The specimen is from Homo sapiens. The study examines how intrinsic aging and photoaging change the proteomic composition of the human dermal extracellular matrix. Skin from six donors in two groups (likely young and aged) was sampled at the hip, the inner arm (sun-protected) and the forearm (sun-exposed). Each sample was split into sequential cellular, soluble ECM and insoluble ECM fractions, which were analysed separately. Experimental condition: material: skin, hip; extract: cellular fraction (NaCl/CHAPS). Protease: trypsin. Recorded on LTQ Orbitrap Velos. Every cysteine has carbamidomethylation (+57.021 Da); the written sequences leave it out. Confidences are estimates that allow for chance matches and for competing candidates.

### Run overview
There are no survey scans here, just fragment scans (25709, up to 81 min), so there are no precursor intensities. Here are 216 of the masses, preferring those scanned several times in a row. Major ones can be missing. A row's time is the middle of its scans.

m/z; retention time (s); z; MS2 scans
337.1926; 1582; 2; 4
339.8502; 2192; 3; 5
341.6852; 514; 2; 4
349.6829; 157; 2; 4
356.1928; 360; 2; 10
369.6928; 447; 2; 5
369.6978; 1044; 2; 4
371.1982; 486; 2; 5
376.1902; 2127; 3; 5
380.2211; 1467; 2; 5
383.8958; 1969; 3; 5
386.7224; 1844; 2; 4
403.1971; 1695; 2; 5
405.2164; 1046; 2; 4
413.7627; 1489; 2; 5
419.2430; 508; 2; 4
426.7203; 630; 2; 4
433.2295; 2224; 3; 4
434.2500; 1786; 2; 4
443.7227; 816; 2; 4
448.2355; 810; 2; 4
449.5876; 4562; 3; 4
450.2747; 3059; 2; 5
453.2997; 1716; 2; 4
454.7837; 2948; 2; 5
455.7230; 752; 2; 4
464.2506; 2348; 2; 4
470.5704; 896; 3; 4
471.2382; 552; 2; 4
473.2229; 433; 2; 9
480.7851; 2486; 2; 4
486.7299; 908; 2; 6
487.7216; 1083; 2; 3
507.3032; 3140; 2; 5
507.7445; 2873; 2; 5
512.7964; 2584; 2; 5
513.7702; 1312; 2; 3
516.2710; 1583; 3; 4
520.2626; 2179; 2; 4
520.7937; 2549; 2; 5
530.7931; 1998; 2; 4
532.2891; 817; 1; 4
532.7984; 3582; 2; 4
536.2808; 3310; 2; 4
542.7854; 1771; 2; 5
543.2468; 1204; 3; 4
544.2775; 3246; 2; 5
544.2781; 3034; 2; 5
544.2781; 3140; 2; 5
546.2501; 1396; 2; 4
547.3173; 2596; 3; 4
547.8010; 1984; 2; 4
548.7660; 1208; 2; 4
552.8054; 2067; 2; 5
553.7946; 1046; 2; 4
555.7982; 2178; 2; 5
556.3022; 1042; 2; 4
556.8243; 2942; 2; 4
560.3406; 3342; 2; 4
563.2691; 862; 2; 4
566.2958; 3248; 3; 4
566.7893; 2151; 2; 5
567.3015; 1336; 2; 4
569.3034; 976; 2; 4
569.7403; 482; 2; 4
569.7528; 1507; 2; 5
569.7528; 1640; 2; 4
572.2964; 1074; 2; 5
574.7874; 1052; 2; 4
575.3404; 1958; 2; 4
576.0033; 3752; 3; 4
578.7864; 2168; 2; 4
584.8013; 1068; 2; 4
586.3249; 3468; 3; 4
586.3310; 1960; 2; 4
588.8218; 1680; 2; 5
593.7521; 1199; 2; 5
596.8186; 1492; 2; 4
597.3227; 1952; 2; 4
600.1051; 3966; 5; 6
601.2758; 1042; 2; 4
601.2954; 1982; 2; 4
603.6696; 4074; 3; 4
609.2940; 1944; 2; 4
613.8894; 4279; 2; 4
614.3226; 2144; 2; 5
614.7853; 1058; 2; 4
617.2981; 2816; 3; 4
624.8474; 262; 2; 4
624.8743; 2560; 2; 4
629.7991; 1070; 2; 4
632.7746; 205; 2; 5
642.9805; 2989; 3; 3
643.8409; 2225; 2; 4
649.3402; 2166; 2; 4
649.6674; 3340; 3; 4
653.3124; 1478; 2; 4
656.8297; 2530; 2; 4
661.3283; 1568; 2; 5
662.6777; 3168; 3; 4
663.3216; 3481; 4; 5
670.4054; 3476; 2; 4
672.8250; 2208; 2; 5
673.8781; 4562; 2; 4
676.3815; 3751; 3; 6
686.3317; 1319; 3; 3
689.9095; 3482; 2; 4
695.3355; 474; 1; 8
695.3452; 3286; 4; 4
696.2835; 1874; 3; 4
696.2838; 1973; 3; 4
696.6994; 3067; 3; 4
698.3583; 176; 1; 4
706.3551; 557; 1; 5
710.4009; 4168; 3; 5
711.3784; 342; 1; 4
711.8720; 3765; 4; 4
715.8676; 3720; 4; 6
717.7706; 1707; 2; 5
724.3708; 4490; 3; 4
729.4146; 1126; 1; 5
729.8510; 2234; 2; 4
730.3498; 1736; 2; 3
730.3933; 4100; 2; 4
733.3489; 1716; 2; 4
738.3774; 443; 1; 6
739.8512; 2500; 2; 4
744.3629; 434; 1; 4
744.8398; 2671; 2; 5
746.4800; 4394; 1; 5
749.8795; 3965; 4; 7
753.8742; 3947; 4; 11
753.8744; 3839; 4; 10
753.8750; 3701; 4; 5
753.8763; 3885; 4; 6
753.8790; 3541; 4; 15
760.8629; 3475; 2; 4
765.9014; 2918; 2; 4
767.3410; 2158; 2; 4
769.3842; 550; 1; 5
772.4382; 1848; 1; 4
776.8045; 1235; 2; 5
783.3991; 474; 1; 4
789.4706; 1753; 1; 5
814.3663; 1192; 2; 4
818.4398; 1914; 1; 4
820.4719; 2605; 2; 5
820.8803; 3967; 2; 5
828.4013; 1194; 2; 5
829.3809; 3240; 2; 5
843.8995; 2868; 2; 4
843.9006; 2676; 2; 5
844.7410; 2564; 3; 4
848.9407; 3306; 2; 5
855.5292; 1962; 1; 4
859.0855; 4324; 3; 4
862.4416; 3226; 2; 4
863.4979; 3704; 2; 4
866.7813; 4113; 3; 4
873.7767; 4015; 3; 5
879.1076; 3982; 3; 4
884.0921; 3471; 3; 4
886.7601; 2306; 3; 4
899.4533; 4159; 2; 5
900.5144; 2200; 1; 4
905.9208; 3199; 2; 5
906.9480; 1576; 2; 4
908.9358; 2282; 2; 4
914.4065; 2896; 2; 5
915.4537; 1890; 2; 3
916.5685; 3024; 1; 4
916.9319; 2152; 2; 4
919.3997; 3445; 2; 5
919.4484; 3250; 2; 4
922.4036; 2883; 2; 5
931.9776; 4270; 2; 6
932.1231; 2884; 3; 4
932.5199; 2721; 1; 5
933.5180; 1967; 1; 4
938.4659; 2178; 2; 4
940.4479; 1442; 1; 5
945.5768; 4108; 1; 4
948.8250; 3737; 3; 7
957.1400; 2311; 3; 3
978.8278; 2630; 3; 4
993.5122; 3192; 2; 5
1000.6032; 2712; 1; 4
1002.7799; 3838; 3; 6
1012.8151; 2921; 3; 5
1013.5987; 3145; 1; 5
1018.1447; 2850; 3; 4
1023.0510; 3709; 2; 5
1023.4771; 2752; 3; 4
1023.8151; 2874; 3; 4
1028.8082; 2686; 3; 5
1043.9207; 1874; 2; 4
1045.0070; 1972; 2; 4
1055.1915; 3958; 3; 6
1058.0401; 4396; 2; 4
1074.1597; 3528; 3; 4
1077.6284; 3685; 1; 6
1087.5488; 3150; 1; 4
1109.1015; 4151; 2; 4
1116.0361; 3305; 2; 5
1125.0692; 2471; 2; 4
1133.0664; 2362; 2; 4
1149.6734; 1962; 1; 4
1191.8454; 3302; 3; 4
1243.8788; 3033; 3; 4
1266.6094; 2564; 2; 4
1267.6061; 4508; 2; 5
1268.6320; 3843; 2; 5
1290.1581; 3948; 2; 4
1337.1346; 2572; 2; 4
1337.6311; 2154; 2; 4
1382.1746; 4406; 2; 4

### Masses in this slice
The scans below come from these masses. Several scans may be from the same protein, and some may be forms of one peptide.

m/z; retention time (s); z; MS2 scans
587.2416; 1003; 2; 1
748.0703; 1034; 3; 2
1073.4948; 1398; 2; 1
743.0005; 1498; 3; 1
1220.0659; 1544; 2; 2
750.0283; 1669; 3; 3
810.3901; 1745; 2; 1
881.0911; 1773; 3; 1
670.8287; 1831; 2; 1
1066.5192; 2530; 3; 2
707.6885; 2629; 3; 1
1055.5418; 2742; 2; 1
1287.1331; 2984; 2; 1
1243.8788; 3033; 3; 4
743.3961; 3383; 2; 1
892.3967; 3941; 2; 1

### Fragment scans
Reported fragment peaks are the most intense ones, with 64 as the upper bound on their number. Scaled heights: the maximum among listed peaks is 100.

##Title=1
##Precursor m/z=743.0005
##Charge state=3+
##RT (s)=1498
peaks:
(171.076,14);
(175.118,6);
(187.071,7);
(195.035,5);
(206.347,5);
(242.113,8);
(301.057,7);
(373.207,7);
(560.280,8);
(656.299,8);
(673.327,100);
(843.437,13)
Marked peaks: 673.327: y7, 171.076: internal P(+15.99)G, 843.437: y9, 242.113: internal P(+15.99)GA, 656.299: y7-NH3, 560.280: y6, 187.071: b2, 175.118: y1
Leading candidate: GEDGKDGSP(+15.99)GEPGANGLP(+15.99)GAAGER
How sure: unlikely, 15%
Other candidates: GEDGKDGSPGEP(+15.99)GANGLP(+15.99)GAAGER [unlikely, 15%]
Source protein: Collagen alpha-1(III) chain (COL3A1, P02461), if the peptide is right

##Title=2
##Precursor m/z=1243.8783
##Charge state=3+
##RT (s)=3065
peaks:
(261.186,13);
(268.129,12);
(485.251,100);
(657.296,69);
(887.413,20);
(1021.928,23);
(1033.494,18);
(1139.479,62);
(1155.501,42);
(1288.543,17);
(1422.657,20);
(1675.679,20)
Marked peaks: none
Leading candidate: no peptide assigned

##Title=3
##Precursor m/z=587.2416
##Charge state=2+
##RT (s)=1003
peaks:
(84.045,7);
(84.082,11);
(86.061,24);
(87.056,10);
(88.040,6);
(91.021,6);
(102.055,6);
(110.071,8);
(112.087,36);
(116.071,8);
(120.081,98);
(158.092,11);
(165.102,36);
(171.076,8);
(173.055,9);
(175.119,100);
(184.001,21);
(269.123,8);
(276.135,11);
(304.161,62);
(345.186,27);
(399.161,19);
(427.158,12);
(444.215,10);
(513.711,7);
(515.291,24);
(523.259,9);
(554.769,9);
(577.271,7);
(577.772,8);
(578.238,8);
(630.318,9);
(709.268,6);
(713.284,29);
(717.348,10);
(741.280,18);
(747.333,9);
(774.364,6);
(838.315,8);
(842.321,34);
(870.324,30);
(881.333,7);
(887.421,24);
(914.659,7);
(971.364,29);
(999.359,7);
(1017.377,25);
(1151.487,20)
Marked peaks: 175.119: y1, 120.081: immonium F, 304.161: y2, 112.087: immonium R-NH3, 870.324: b7, 713.284: a6, 971.364: a8, 399.161: a3, 741.280: b6, 427.158: b3, 158.092: y1-NH3, 276.135: b2, 747.333: y6, 578.238: precursor-H2O++, 999.359: b8, 84.045: immonium E-H2O, 881.333: y7-NH3, 513.711: y8++, 102.055: immonium E
Leading candidate: FQEGQEEER with a sodium ion in place of a proton (+21.982 Da); the site is not settled
How sure: probable, 90%
Source protein: Coagulation factor XIII A chain (F13A1, P00488)

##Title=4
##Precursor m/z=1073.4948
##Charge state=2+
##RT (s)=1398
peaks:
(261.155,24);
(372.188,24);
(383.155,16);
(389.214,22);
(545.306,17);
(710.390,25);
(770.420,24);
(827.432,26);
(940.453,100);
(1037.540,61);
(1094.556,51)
Marked peaks: 1037.540: y11, 1094.556: y12, 827.432: y9, 261.155: y3, 372.188: y4-NH3, 770.420: y8, 389.214: y4, 545.306: y6, 383.155: internal P(+15.99)GPD
Leading candidate: GAP(+15.99)GPDGNNGAQGPP(+15.99)GPQGVQGGK
How sure: unlikely, 35%
Source protein: Collagen alpha-2(I) chain (COL1A2, P08123), if the peptide is right

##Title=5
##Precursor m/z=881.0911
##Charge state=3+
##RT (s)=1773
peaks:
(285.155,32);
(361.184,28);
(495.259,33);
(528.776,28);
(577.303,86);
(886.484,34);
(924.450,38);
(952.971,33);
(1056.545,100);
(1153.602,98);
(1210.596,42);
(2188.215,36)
Marked peaks: 1056.545: y10, 1153.602: y11, 577.303: y11++, 886.484: y8, 495.259: internal PP(+15.99)GVAG, 285.155: internal QGV, 528.776: y10++, 361.184: y3
Leading candidate: GEGGPP(+15.99)GVAGPP(+15.99)GGSGPAGPP(+15.99)GP(+15.99)QGVKGER
How sure: unlikely, 25%
Source protein: Collagen alpha-1(III) chain (COL3A1, P02461), if the peptide is right

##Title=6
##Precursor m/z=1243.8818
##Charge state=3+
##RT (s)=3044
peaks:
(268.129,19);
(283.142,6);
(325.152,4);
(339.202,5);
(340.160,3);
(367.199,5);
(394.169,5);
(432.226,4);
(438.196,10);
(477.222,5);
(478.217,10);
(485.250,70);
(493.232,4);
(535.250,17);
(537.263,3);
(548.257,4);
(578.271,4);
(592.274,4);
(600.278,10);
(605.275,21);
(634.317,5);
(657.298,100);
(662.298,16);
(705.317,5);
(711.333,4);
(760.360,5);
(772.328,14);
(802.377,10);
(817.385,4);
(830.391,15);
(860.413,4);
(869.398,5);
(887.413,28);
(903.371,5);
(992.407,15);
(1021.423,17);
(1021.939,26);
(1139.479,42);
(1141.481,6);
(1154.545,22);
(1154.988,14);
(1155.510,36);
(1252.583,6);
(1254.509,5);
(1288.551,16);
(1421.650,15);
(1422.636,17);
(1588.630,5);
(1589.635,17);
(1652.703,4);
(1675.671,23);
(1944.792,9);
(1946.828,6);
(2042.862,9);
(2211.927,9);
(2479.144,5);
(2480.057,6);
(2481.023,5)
Marked peaks: 657.298: y5, 485.250: y3, 1139.479: y9, 887.413: b10, 1675.671: y15, 1154.545: b13, 605.275: b6, 268.129: internal GPP(+15.99), 1021.423: y19++, 535.250: internal PP(+15.99)GP(+15.99)PG, 662.298: b7, 1288.551: y25++, 992.407: y8, 830.391: b9, 1421.650: b16, 1154.988: y22++, 772.328: y6, 438.196: internal P(+15.99)GP(+15.99)PG, 600.278: y4, 2211.927: y21, 1944.792: y18, 283.142: b3, 869.398: b10-H2O, 1254.509: y10, 477.222: b5, 1588.630: y14, 367.199: internal PP(+15.99)GV, 548.257: internal PQGHQ, 325.152: internal GPP(+15.99)G, 711.333: b16++, 537.263: internal P(+15.99)GPP(+15.99)GV, 340.160: b4
Leading candidate: GPQGHQGPAGPP(+15.99)GP(+15.99)PGPP(+15.99)GPP(+15.99)GVSGGGYDFGYDGDFYR
How sure: unlikely, 35%
Other candidates: GPQGHQGPAGP(+15.99)PGPP(+15.99)GPP(+15.99)GPP(+15.99)GVSGGGYDFGYDGDFYR [unlikely, 35%]
Source protein: Collagen alpha-2(I) chain (COL1A2, P08123), if the peptide is right

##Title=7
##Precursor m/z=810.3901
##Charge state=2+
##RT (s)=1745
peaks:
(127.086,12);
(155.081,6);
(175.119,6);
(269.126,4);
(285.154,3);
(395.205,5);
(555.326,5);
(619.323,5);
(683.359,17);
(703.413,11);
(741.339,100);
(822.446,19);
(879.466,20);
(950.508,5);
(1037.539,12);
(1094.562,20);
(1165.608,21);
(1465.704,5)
Marked peaks: 1165.608: y13, 879.466: y9, 1094.562: y12, 822.446: y8, 1037.539: y11, 127.086: a2, 175.119: y1, 155.081: b2, 1465.704: y16, 555.326: y5, 950.508: y10, 269.126: b3
Leading candidate: GPNGEAGSAGPP(+15.99)GPP(+15.99)GLR
How sure: likely, 65%
Source protein: Collagen alpha-2(I) chain (COL1A2, P08123), if the peptide is right

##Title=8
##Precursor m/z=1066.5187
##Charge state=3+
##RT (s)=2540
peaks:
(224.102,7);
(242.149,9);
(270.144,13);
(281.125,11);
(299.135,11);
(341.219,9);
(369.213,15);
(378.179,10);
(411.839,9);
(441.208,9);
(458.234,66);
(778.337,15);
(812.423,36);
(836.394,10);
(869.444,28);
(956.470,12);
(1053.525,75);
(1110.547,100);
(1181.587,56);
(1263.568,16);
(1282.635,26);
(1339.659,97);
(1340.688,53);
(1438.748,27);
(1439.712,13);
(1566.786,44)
Marked peaks: 1110.547: y12, 1339.659: y15, 1053.525: y11, 458.234: y4, 1181.587: y13, 1566.786: y18, 812.423: y8, 869.444: y9, 1438.748: y16, 1282.635: y14, 1263.568: b14, 778.337: b9, 369.213: internal P(+15.99)GVV, 270.144: internal P(+15.99)GV, 956.470: y10, 281.125: b4-H2O, 299.135: b4, 836.394: b19-NH3++, 378.179: b5-H2O, 441.208: y4-NH3, 224.102: b3-H2O
Leading candidate: GPSGPP(+15.99)GPDGNKGEP(+15.99)GVVGAVGTAGPSGPSGLPGER
How sure: unlikely, 35%
Source protein: Collagen alpha-2(I) chain (COL1A2, P08123), if the peptide is right

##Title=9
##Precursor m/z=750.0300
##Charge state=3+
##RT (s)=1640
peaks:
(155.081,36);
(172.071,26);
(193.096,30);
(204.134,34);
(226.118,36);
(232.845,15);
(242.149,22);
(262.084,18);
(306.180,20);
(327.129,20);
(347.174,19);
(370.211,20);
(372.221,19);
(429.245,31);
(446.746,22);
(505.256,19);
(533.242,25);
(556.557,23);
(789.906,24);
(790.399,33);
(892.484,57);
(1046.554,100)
Marked peaks: 1046.554: y12, 892.484: y10, 155.081: internal PG, 226.118: internal PGA, 204.134: y2, 429.245: y5, 172.071: internal NG, 533.242: internal P(+15.99)GAPGH, 789.906: y18++, 446.746: y10++, 372.221: y4
Leading candidate: GENGSPGAP(+15.99)GAPGHPGPP(+15.99)GPVGPAGK
How sure: unlikely, 15%
Other candidates: GENGSPGAPGAP(+15.99)GHPGPP(+15.99)GPVGPAGK [unlikely, 15%]
Source protein: Collagen alpha-1(III) chain (COL3A1, P02461), if the peptide is right

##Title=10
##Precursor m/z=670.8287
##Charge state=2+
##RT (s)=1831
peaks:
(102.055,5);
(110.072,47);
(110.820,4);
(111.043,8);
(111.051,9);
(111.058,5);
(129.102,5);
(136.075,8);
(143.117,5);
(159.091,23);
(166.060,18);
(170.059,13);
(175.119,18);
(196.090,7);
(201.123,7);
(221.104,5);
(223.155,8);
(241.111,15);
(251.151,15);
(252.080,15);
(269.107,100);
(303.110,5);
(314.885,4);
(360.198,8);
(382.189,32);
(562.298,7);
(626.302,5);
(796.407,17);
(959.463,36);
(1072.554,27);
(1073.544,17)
Marked peaks: 269.107: b2, 110.072: immonium H, 959.463: y8, 382.189: b3, 1072.554: y9, 175.119: y1, 796.407: y7, 251.151: internal HL, 241.111: a2, 223.155: internal HL-CO, 360.198: y3, 136.075: immonium Y, 626.302: y5, 102.055: immonium E
Leading candidate: MHLYGLHEGQR
How sure: confident, 99%
Source protein: Tenascin-X (TNXB, P22105)

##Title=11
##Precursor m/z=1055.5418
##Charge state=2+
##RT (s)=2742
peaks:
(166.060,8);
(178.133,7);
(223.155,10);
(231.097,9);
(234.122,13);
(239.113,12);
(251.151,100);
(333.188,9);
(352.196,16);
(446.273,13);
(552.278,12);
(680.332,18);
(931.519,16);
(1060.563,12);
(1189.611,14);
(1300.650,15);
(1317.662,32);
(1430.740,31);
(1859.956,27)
Marked peaks: 251.151: b2, 1317.662: y12, 1430.740: y13, 1859.956: y17, 680.332: b6, 931.519: y9, 352.196: b3, 1300.650: y12-NH3, 1189.611: y11, 446.273: y4, 552.278: b5, 239.113: internal HT, 1060.563: y10, 223.155: a2, 231.097: internal TE, 333.188: y3
Leading candidate: LHTEAQIQEEGTVVELTGR
How sure: confident, 99%
Source protein: Alpha-2-macroglobulin (A2M, P01023)

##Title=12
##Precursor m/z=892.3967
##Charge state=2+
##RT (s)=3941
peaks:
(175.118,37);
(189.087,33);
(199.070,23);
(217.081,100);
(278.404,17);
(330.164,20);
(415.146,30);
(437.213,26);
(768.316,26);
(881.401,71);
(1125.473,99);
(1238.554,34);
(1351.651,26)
Marked peaks: 217.081: b2, 1125.473: y9, 881.401: y7, 175.118: y1, 1238.554: y10, 189.087: a2, 415.146: b4-H2O, 437.213: y3, 1351.651: y11, 768.316: y6, 199.070: b2-H2O, 330.164: internal SEL
Leading candidate: SESELIDELSEDFDR
How sure: confident, 99%
Source protein: Calpastatin (CAST, P20810)

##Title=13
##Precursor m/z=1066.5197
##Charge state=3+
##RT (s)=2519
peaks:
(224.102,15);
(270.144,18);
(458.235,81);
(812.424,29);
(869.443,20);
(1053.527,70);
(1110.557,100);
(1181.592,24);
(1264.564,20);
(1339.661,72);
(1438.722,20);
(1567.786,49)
Marked peaks: 1110.557: y12, 458.235: y4, 1339.661: y15, 1053.527: y11, 812.424: y8, 1181.592: y13, 1438.722: y16, 869.443: y9, 270.144: internal P(+15.99)GV, 224.102: b3-H2O
Leading candidate: GPSGPP(+15.99)GPDGNKGEP(+15.99)GVVGAVGTAGPSGPSGLPGER
How sure: unlikely, 30%
Source protein: Collagen alpha-2(I) chain (COL1A2, P08123), if the peptide is right

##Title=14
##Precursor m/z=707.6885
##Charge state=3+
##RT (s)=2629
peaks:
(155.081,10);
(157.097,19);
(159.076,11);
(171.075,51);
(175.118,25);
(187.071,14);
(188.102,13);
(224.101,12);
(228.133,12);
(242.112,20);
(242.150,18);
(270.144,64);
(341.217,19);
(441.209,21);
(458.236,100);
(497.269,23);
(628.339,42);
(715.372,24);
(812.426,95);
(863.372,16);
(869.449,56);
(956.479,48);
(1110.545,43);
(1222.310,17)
Marked peaks: 458.236: y4, 812.426: y8, 270.144: internal P(+15.99)GV, 869.449: y9, 171.075: internal P(+15.99)G, 956.479: y10, 1110.545: y12, 628.339: y6, 175.118: y1, 715.372: y7, 497.269: internal P(+15.99)GVVGA, 441.209: y4-NH3, 242.112: internal GPS, 157.097: internal GV, 187.071: b2, 228.133: internal VGA, 224.101: internal GPS-H2O, 159.076: a2, 155.081: internal GP
Leading candidate: GEP(+15.99)GVVGAVGTAGPSGPSGLPGER
How sure: possible, 40%
Source protein: Collagen alpha-2(I) chain (COL1A2, P08123), if the peptide is right

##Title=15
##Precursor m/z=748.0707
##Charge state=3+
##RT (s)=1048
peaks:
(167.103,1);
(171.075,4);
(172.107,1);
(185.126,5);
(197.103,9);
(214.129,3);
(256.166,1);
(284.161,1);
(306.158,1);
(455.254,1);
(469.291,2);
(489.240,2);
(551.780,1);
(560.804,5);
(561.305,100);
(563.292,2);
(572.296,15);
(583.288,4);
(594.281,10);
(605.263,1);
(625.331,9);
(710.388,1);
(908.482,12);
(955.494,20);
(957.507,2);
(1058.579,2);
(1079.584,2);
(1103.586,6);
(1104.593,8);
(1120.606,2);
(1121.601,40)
Marked peaks: none
Leading candidate: no confident match

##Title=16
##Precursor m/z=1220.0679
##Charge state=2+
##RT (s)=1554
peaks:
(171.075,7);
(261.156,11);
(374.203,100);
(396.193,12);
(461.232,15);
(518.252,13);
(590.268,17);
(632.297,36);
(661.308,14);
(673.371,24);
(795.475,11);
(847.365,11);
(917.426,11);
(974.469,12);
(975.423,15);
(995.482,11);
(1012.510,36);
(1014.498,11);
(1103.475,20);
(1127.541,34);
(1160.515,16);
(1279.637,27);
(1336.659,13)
Marked peaks: 374.203: y4, 1012.510: y11, 632.297: y7, 1279.637: y14, 1103.475: b12, 590.268: internal P(+15.99)GPQGH, 1160.515: b13, 975.423: b11, 461.232: y5, 1336.659: y15, 518.252: y6, 847.365: b9, 261.156: y3, 995.482: y11-NH3, 171.075: internal P(+15.99)G
Leading candidate: GEP(+15.99)GPQGHAGAQGPP(+15.99)GPP(+15.99)GINGSP(+15.99)GGK
How sure: unlikely, 30%
Source protein: Collagen alpha-1(III) chain (COL3A1, P02461), if the peptide is right

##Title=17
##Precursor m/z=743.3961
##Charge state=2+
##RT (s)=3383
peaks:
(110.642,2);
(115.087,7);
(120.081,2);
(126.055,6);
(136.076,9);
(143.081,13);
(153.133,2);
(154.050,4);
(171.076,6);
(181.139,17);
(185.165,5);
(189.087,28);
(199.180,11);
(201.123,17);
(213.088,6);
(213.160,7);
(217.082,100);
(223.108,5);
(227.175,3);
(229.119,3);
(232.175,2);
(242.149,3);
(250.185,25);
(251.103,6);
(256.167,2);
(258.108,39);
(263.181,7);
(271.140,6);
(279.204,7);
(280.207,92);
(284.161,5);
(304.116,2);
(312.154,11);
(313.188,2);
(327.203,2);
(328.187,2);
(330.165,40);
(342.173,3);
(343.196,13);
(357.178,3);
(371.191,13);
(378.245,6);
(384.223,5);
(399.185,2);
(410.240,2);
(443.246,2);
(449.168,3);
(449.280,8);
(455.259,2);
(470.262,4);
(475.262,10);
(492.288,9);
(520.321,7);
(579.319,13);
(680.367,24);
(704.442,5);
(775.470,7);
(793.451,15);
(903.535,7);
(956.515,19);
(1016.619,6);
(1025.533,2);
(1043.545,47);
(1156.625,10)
Marked peaks: 1043.545: y9, 330.165: b3, 201.123: b2, 371.191: y7-H2O++, 312.154: b3-H2O, 1156.625: y10, 443.246: b4, 1025.533: y9-H2O
Leading candidate: ISEIRQM(+15.99)SGAHIK
How sure: likely, 80%
Source protein: Poly(rC)-binding protein 4 (PCBP4, P57723), if the peptide is right

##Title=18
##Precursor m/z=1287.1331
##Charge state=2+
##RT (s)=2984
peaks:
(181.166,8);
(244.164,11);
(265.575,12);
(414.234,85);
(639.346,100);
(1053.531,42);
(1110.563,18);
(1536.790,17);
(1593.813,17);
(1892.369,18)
Marked peaks: 639.346: y7, 414.234: y4, 1053.531: y11, 1110.563: y12, 244.164: y2
Leading candidate: GSDGSVGPVGPAGPIGSAGPP(+15.99)GFPGAP(+15.99)GPK
How sure: unlikely, 35%
Source protein: Collagen alpha-2(I) chain (COL1A2, P08123), if the peptide is right

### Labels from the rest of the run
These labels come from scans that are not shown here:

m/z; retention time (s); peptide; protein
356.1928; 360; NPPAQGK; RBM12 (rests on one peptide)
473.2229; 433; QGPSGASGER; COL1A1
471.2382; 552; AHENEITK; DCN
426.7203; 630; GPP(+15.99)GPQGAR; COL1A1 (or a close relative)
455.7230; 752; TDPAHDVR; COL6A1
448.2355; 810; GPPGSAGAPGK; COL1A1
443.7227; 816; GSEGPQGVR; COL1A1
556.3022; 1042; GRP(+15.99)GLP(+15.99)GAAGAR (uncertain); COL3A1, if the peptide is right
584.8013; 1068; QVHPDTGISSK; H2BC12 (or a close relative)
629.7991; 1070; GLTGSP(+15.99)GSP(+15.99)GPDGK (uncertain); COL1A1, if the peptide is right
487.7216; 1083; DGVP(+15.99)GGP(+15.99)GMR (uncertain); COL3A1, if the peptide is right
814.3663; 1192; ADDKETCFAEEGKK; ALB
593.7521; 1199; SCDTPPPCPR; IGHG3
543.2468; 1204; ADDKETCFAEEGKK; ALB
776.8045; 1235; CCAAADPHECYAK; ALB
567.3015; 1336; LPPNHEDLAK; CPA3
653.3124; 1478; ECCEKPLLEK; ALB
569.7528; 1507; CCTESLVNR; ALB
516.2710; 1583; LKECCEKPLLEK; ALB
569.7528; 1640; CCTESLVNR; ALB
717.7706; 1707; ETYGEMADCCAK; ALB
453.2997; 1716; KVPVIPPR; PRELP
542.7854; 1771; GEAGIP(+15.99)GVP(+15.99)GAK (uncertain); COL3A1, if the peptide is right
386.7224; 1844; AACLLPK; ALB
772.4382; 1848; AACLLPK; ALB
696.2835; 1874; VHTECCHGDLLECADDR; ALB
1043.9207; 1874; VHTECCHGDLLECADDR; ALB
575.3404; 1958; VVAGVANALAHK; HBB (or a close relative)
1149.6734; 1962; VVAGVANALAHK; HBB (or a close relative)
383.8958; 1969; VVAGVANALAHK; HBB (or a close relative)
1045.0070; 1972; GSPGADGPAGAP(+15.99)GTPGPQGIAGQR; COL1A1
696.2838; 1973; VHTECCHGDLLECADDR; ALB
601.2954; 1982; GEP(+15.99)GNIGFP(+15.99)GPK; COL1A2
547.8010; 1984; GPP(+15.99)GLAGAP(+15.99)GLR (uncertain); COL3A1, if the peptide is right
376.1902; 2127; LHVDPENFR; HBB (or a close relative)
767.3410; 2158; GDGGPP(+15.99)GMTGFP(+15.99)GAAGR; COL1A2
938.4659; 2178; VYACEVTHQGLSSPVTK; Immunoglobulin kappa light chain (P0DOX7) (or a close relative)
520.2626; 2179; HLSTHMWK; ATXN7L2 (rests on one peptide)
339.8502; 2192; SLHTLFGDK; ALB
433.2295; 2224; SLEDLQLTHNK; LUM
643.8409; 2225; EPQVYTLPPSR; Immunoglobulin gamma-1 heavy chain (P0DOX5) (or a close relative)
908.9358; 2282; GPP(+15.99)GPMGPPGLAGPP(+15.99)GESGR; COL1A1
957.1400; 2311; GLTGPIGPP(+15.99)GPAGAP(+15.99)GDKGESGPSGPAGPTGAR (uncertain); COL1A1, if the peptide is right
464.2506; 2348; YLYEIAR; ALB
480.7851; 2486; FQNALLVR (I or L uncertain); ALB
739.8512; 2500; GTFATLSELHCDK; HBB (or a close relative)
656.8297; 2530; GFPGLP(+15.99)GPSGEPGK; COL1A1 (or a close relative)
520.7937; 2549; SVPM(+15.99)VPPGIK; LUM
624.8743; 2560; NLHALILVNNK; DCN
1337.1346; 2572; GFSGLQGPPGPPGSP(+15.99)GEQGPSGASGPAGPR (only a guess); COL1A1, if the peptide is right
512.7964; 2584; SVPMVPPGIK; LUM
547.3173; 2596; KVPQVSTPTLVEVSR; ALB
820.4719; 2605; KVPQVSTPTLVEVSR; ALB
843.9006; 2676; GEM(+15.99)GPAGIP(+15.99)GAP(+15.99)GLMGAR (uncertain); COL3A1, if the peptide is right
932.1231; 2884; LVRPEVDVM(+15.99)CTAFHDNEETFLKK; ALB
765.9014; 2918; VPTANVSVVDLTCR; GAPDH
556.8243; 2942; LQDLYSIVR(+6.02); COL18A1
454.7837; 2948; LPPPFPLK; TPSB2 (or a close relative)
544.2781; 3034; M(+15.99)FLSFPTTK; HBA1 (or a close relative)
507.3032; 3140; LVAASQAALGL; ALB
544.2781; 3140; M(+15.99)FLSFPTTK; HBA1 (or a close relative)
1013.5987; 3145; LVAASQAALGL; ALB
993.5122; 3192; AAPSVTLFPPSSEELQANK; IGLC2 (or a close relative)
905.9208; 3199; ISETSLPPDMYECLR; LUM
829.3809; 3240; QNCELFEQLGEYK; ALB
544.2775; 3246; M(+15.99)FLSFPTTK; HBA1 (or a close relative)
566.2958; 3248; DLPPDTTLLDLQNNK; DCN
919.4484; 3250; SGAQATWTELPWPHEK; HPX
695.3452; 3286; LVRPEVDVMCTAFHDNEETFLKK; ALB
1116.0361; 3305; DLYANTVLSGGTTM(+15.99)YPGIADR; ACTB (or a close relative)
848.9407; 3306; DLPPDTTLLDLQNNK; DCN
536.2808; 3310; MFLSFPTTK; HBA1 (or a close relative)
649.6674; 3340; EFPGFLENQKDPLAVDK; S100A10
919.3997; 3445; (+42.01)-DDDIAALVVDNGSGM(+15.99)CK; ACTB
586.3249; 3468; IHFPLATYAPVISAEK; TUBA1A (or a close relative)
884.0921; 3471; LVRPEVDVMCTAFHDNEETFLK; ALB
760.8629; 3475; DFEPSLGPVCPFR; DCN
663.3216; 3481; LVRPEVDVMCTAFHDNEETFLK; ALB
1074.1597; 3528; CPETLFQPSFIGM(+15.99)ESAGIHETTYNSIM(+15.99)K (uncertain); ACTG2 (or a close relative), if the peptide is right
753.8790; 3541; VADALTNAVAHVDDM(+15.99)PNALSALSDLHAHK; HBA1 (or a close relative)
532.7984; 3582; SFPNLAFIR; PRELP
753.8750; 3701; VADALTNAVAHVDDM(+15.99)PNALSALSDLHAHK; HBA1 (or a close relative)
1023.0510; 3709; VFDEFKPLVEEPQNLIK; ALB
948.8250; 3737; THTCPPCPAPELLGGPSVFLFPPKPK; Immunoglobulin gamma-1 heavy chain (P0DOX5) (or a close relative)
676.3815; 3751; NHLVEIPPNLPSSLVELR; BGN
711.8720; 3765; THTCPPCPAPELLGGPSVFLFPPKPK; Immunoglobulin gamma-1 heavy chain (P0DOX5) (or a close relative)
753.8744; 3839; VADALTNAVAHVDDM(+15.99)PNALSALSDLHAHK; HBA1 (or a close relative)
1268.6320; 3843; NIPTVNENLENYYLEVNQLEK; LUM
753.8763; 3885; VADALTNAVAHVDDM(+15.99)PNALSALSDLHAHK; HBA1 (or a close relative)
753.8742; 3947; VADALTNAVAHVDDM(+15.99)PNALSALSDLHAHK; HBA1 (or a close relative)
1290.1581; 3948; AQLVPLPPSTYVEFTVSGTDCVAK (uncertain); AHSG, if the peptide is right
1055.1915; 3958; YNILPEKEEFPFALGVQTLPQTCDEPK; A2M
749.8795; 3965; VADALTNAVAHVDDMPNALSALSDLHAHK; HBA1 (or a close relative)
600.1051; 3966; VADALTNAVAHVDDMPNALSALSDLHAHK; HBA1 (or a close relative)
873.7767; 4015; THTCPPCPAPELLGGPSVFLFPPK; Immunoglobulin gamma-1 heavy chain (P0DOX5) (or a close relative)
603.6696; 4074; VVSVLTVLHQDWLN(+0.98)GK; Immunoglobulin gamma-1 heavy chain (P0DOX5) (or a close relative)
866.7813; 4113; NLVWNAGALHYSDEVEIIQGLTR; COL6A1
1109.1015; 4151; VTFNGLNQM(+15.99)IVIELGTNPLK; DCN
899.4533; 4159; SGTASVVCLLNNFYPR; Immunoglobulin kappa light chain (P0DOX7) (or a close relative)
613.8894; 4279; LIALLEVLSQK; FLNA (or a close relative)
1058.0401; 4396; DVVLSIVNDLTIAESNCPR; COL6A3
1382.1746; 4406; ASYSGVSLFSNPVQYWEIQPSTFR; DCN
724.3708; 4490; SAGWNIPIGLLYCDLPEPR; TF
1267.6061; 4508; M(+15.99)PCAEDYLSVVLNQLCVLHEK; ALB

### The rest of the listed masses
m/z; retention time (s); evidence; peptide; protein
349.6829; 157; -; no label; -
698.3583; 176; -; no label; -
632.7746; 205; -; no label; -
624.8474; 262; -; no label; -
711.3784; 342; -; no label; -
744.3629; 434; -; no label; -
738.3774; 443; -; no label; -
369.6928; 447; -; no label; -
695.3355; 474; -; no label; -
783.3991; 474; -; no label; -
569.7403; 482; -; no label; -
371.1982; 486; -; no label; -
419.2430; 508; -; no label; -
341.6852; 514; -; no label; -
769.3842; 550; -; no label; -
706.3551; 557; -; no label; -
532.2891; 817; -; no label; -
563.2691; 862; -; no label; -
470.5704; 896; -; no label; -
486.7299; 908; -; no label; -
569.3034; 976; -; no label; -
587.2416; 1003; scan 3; FQEGQEEER plus a sodium ion in place of a proton (+21.982 Da), site not determined; F13A1
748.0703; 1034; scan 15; no label; -
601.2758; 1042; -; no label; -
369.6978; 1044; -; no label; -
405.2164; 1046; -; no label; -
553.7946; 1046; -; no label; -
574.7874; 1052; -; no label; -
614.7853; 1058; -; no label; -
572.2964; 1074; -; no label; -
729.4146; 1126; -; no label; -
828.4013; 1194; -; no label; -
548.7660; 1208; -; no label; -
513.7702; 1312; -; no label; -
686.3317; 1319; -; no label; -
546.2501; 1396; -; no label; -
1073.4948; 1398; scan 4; GAP(+15.99)GPDGNNGAQGPP(+15.99)GPQGVQGGK (only a guess); COL1A2, if the peptide is right
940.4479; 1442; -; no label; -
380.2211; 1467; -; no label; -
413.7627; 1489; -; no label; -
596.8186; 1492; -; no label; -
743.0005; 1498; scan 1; GEDGKDGSP(+15.99)GEPGANGLP(+15.99)GAAGER (only a guess); COL3A1, if the peptide is right
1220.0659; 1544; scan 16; GEP(+15.99)GPQGHAGAQGPP(+15.99)GPP(+15.99)GINGSP(+15.99)GGK (only a guess); COL3A1, if the peptide is right
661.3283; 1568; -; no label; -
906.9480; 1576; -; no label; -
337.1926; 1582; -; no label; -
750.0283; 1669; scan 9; GENGSPGAP(+15.99)GAPGHPGPP(+15.99)GPVGPAGK (only a guess); COL3A1, if the peptide is right
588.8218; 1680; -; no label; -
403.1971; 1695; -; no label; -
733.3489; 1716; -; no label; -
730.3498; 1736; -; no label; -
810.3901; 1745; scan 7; GPNGEAGSAGPP(+15.99)GPP(+15.99)GLR (uncertain); COL1A2, if the peptide is right
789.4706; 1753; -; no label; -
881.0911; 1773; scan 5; GEGGPP(+15.99)GVAGPP(+15.99)GGSGPAGPP(+15.99)GP(+15.99)QGVKGER (only a guess); COL3A1, if the peptide is right
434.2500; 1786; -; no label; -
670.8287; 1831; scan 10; MHLYGLHEGQR; TNXB
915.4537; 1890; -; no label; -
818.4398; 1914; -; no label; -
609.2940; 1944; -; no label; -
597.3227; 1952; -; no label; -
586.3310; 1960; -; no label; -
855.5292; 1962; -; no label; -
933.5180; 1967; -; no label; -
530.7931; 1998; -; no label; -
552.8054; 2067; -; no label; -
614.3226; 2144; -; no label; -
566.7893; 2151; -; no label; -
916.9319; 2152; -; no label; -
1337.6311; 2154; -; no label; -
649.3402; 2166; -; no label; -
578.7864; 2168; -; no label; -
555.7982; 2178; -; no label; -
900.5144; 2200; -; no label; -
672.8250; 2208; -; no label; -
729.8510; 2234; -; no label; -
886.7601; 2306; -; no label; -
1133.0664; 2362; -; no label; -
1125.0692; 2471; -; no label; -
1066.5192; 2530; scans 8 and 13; GPSGPP(+15.99)GPDGNKGEP(+15.99)GVVGAVGTAGPSGPSGLPGER (only a guess); COL1A2, if the peptide is right
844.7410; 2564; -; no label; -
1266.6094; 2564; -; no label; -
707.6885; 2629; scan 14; GEP(+15.99)GVVGAVGTAGPSGPSGLPGER (only a guess); COL1A2, if the peptide is right
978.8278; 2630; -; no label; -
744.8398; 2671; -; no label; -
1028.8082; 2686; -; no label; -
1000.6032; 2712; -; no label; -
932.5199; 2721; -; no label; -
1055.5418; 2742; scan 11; LHTEAQIQEEGTVVELTGR; A2M
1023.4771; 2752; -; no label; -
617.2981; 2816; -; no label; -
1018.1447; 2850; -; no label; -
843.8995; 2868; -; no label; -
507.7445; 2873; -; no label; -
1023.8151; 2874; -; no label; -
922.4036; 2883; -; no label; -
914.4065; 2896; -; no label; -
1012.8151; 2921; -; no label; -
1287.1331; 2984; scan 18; GSDGSVGPVGPAGPIGSAGPP(+15.99)GFPGAP(+15.99)GPK (only a guess); COL1A2, if the peptide is right
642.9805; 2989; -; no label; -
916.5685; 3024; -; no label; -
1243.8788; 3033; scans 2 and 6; GPQGHQGPAGPP(+15.99)GP(+15.99)PGPP(+15.99)GPP(+15.99)GVSGGGYDFGYDGDFYR (only a guess); COL1A2, if the peptide is right
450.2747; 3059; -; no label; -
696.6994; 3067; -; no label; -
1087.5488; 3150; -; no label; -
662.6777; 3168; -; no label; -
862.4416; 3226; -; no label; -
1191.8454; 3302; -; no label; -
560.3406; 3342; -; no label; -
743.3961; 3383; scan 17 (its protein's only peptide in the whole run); ISEIRQM(+15.99)SGAHIK (uncertain); PCBP4, if the peptide is right (rests on one peptide)
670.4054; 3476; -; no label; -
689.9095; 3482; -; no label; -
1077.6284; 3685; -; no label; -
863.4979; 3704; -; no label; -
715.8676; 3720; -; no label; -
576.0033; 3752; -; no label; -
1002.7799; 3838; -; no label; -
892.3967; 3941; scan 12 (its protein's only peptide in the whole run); SESELIDELSEDFDR; CAST (rests on one peptide)
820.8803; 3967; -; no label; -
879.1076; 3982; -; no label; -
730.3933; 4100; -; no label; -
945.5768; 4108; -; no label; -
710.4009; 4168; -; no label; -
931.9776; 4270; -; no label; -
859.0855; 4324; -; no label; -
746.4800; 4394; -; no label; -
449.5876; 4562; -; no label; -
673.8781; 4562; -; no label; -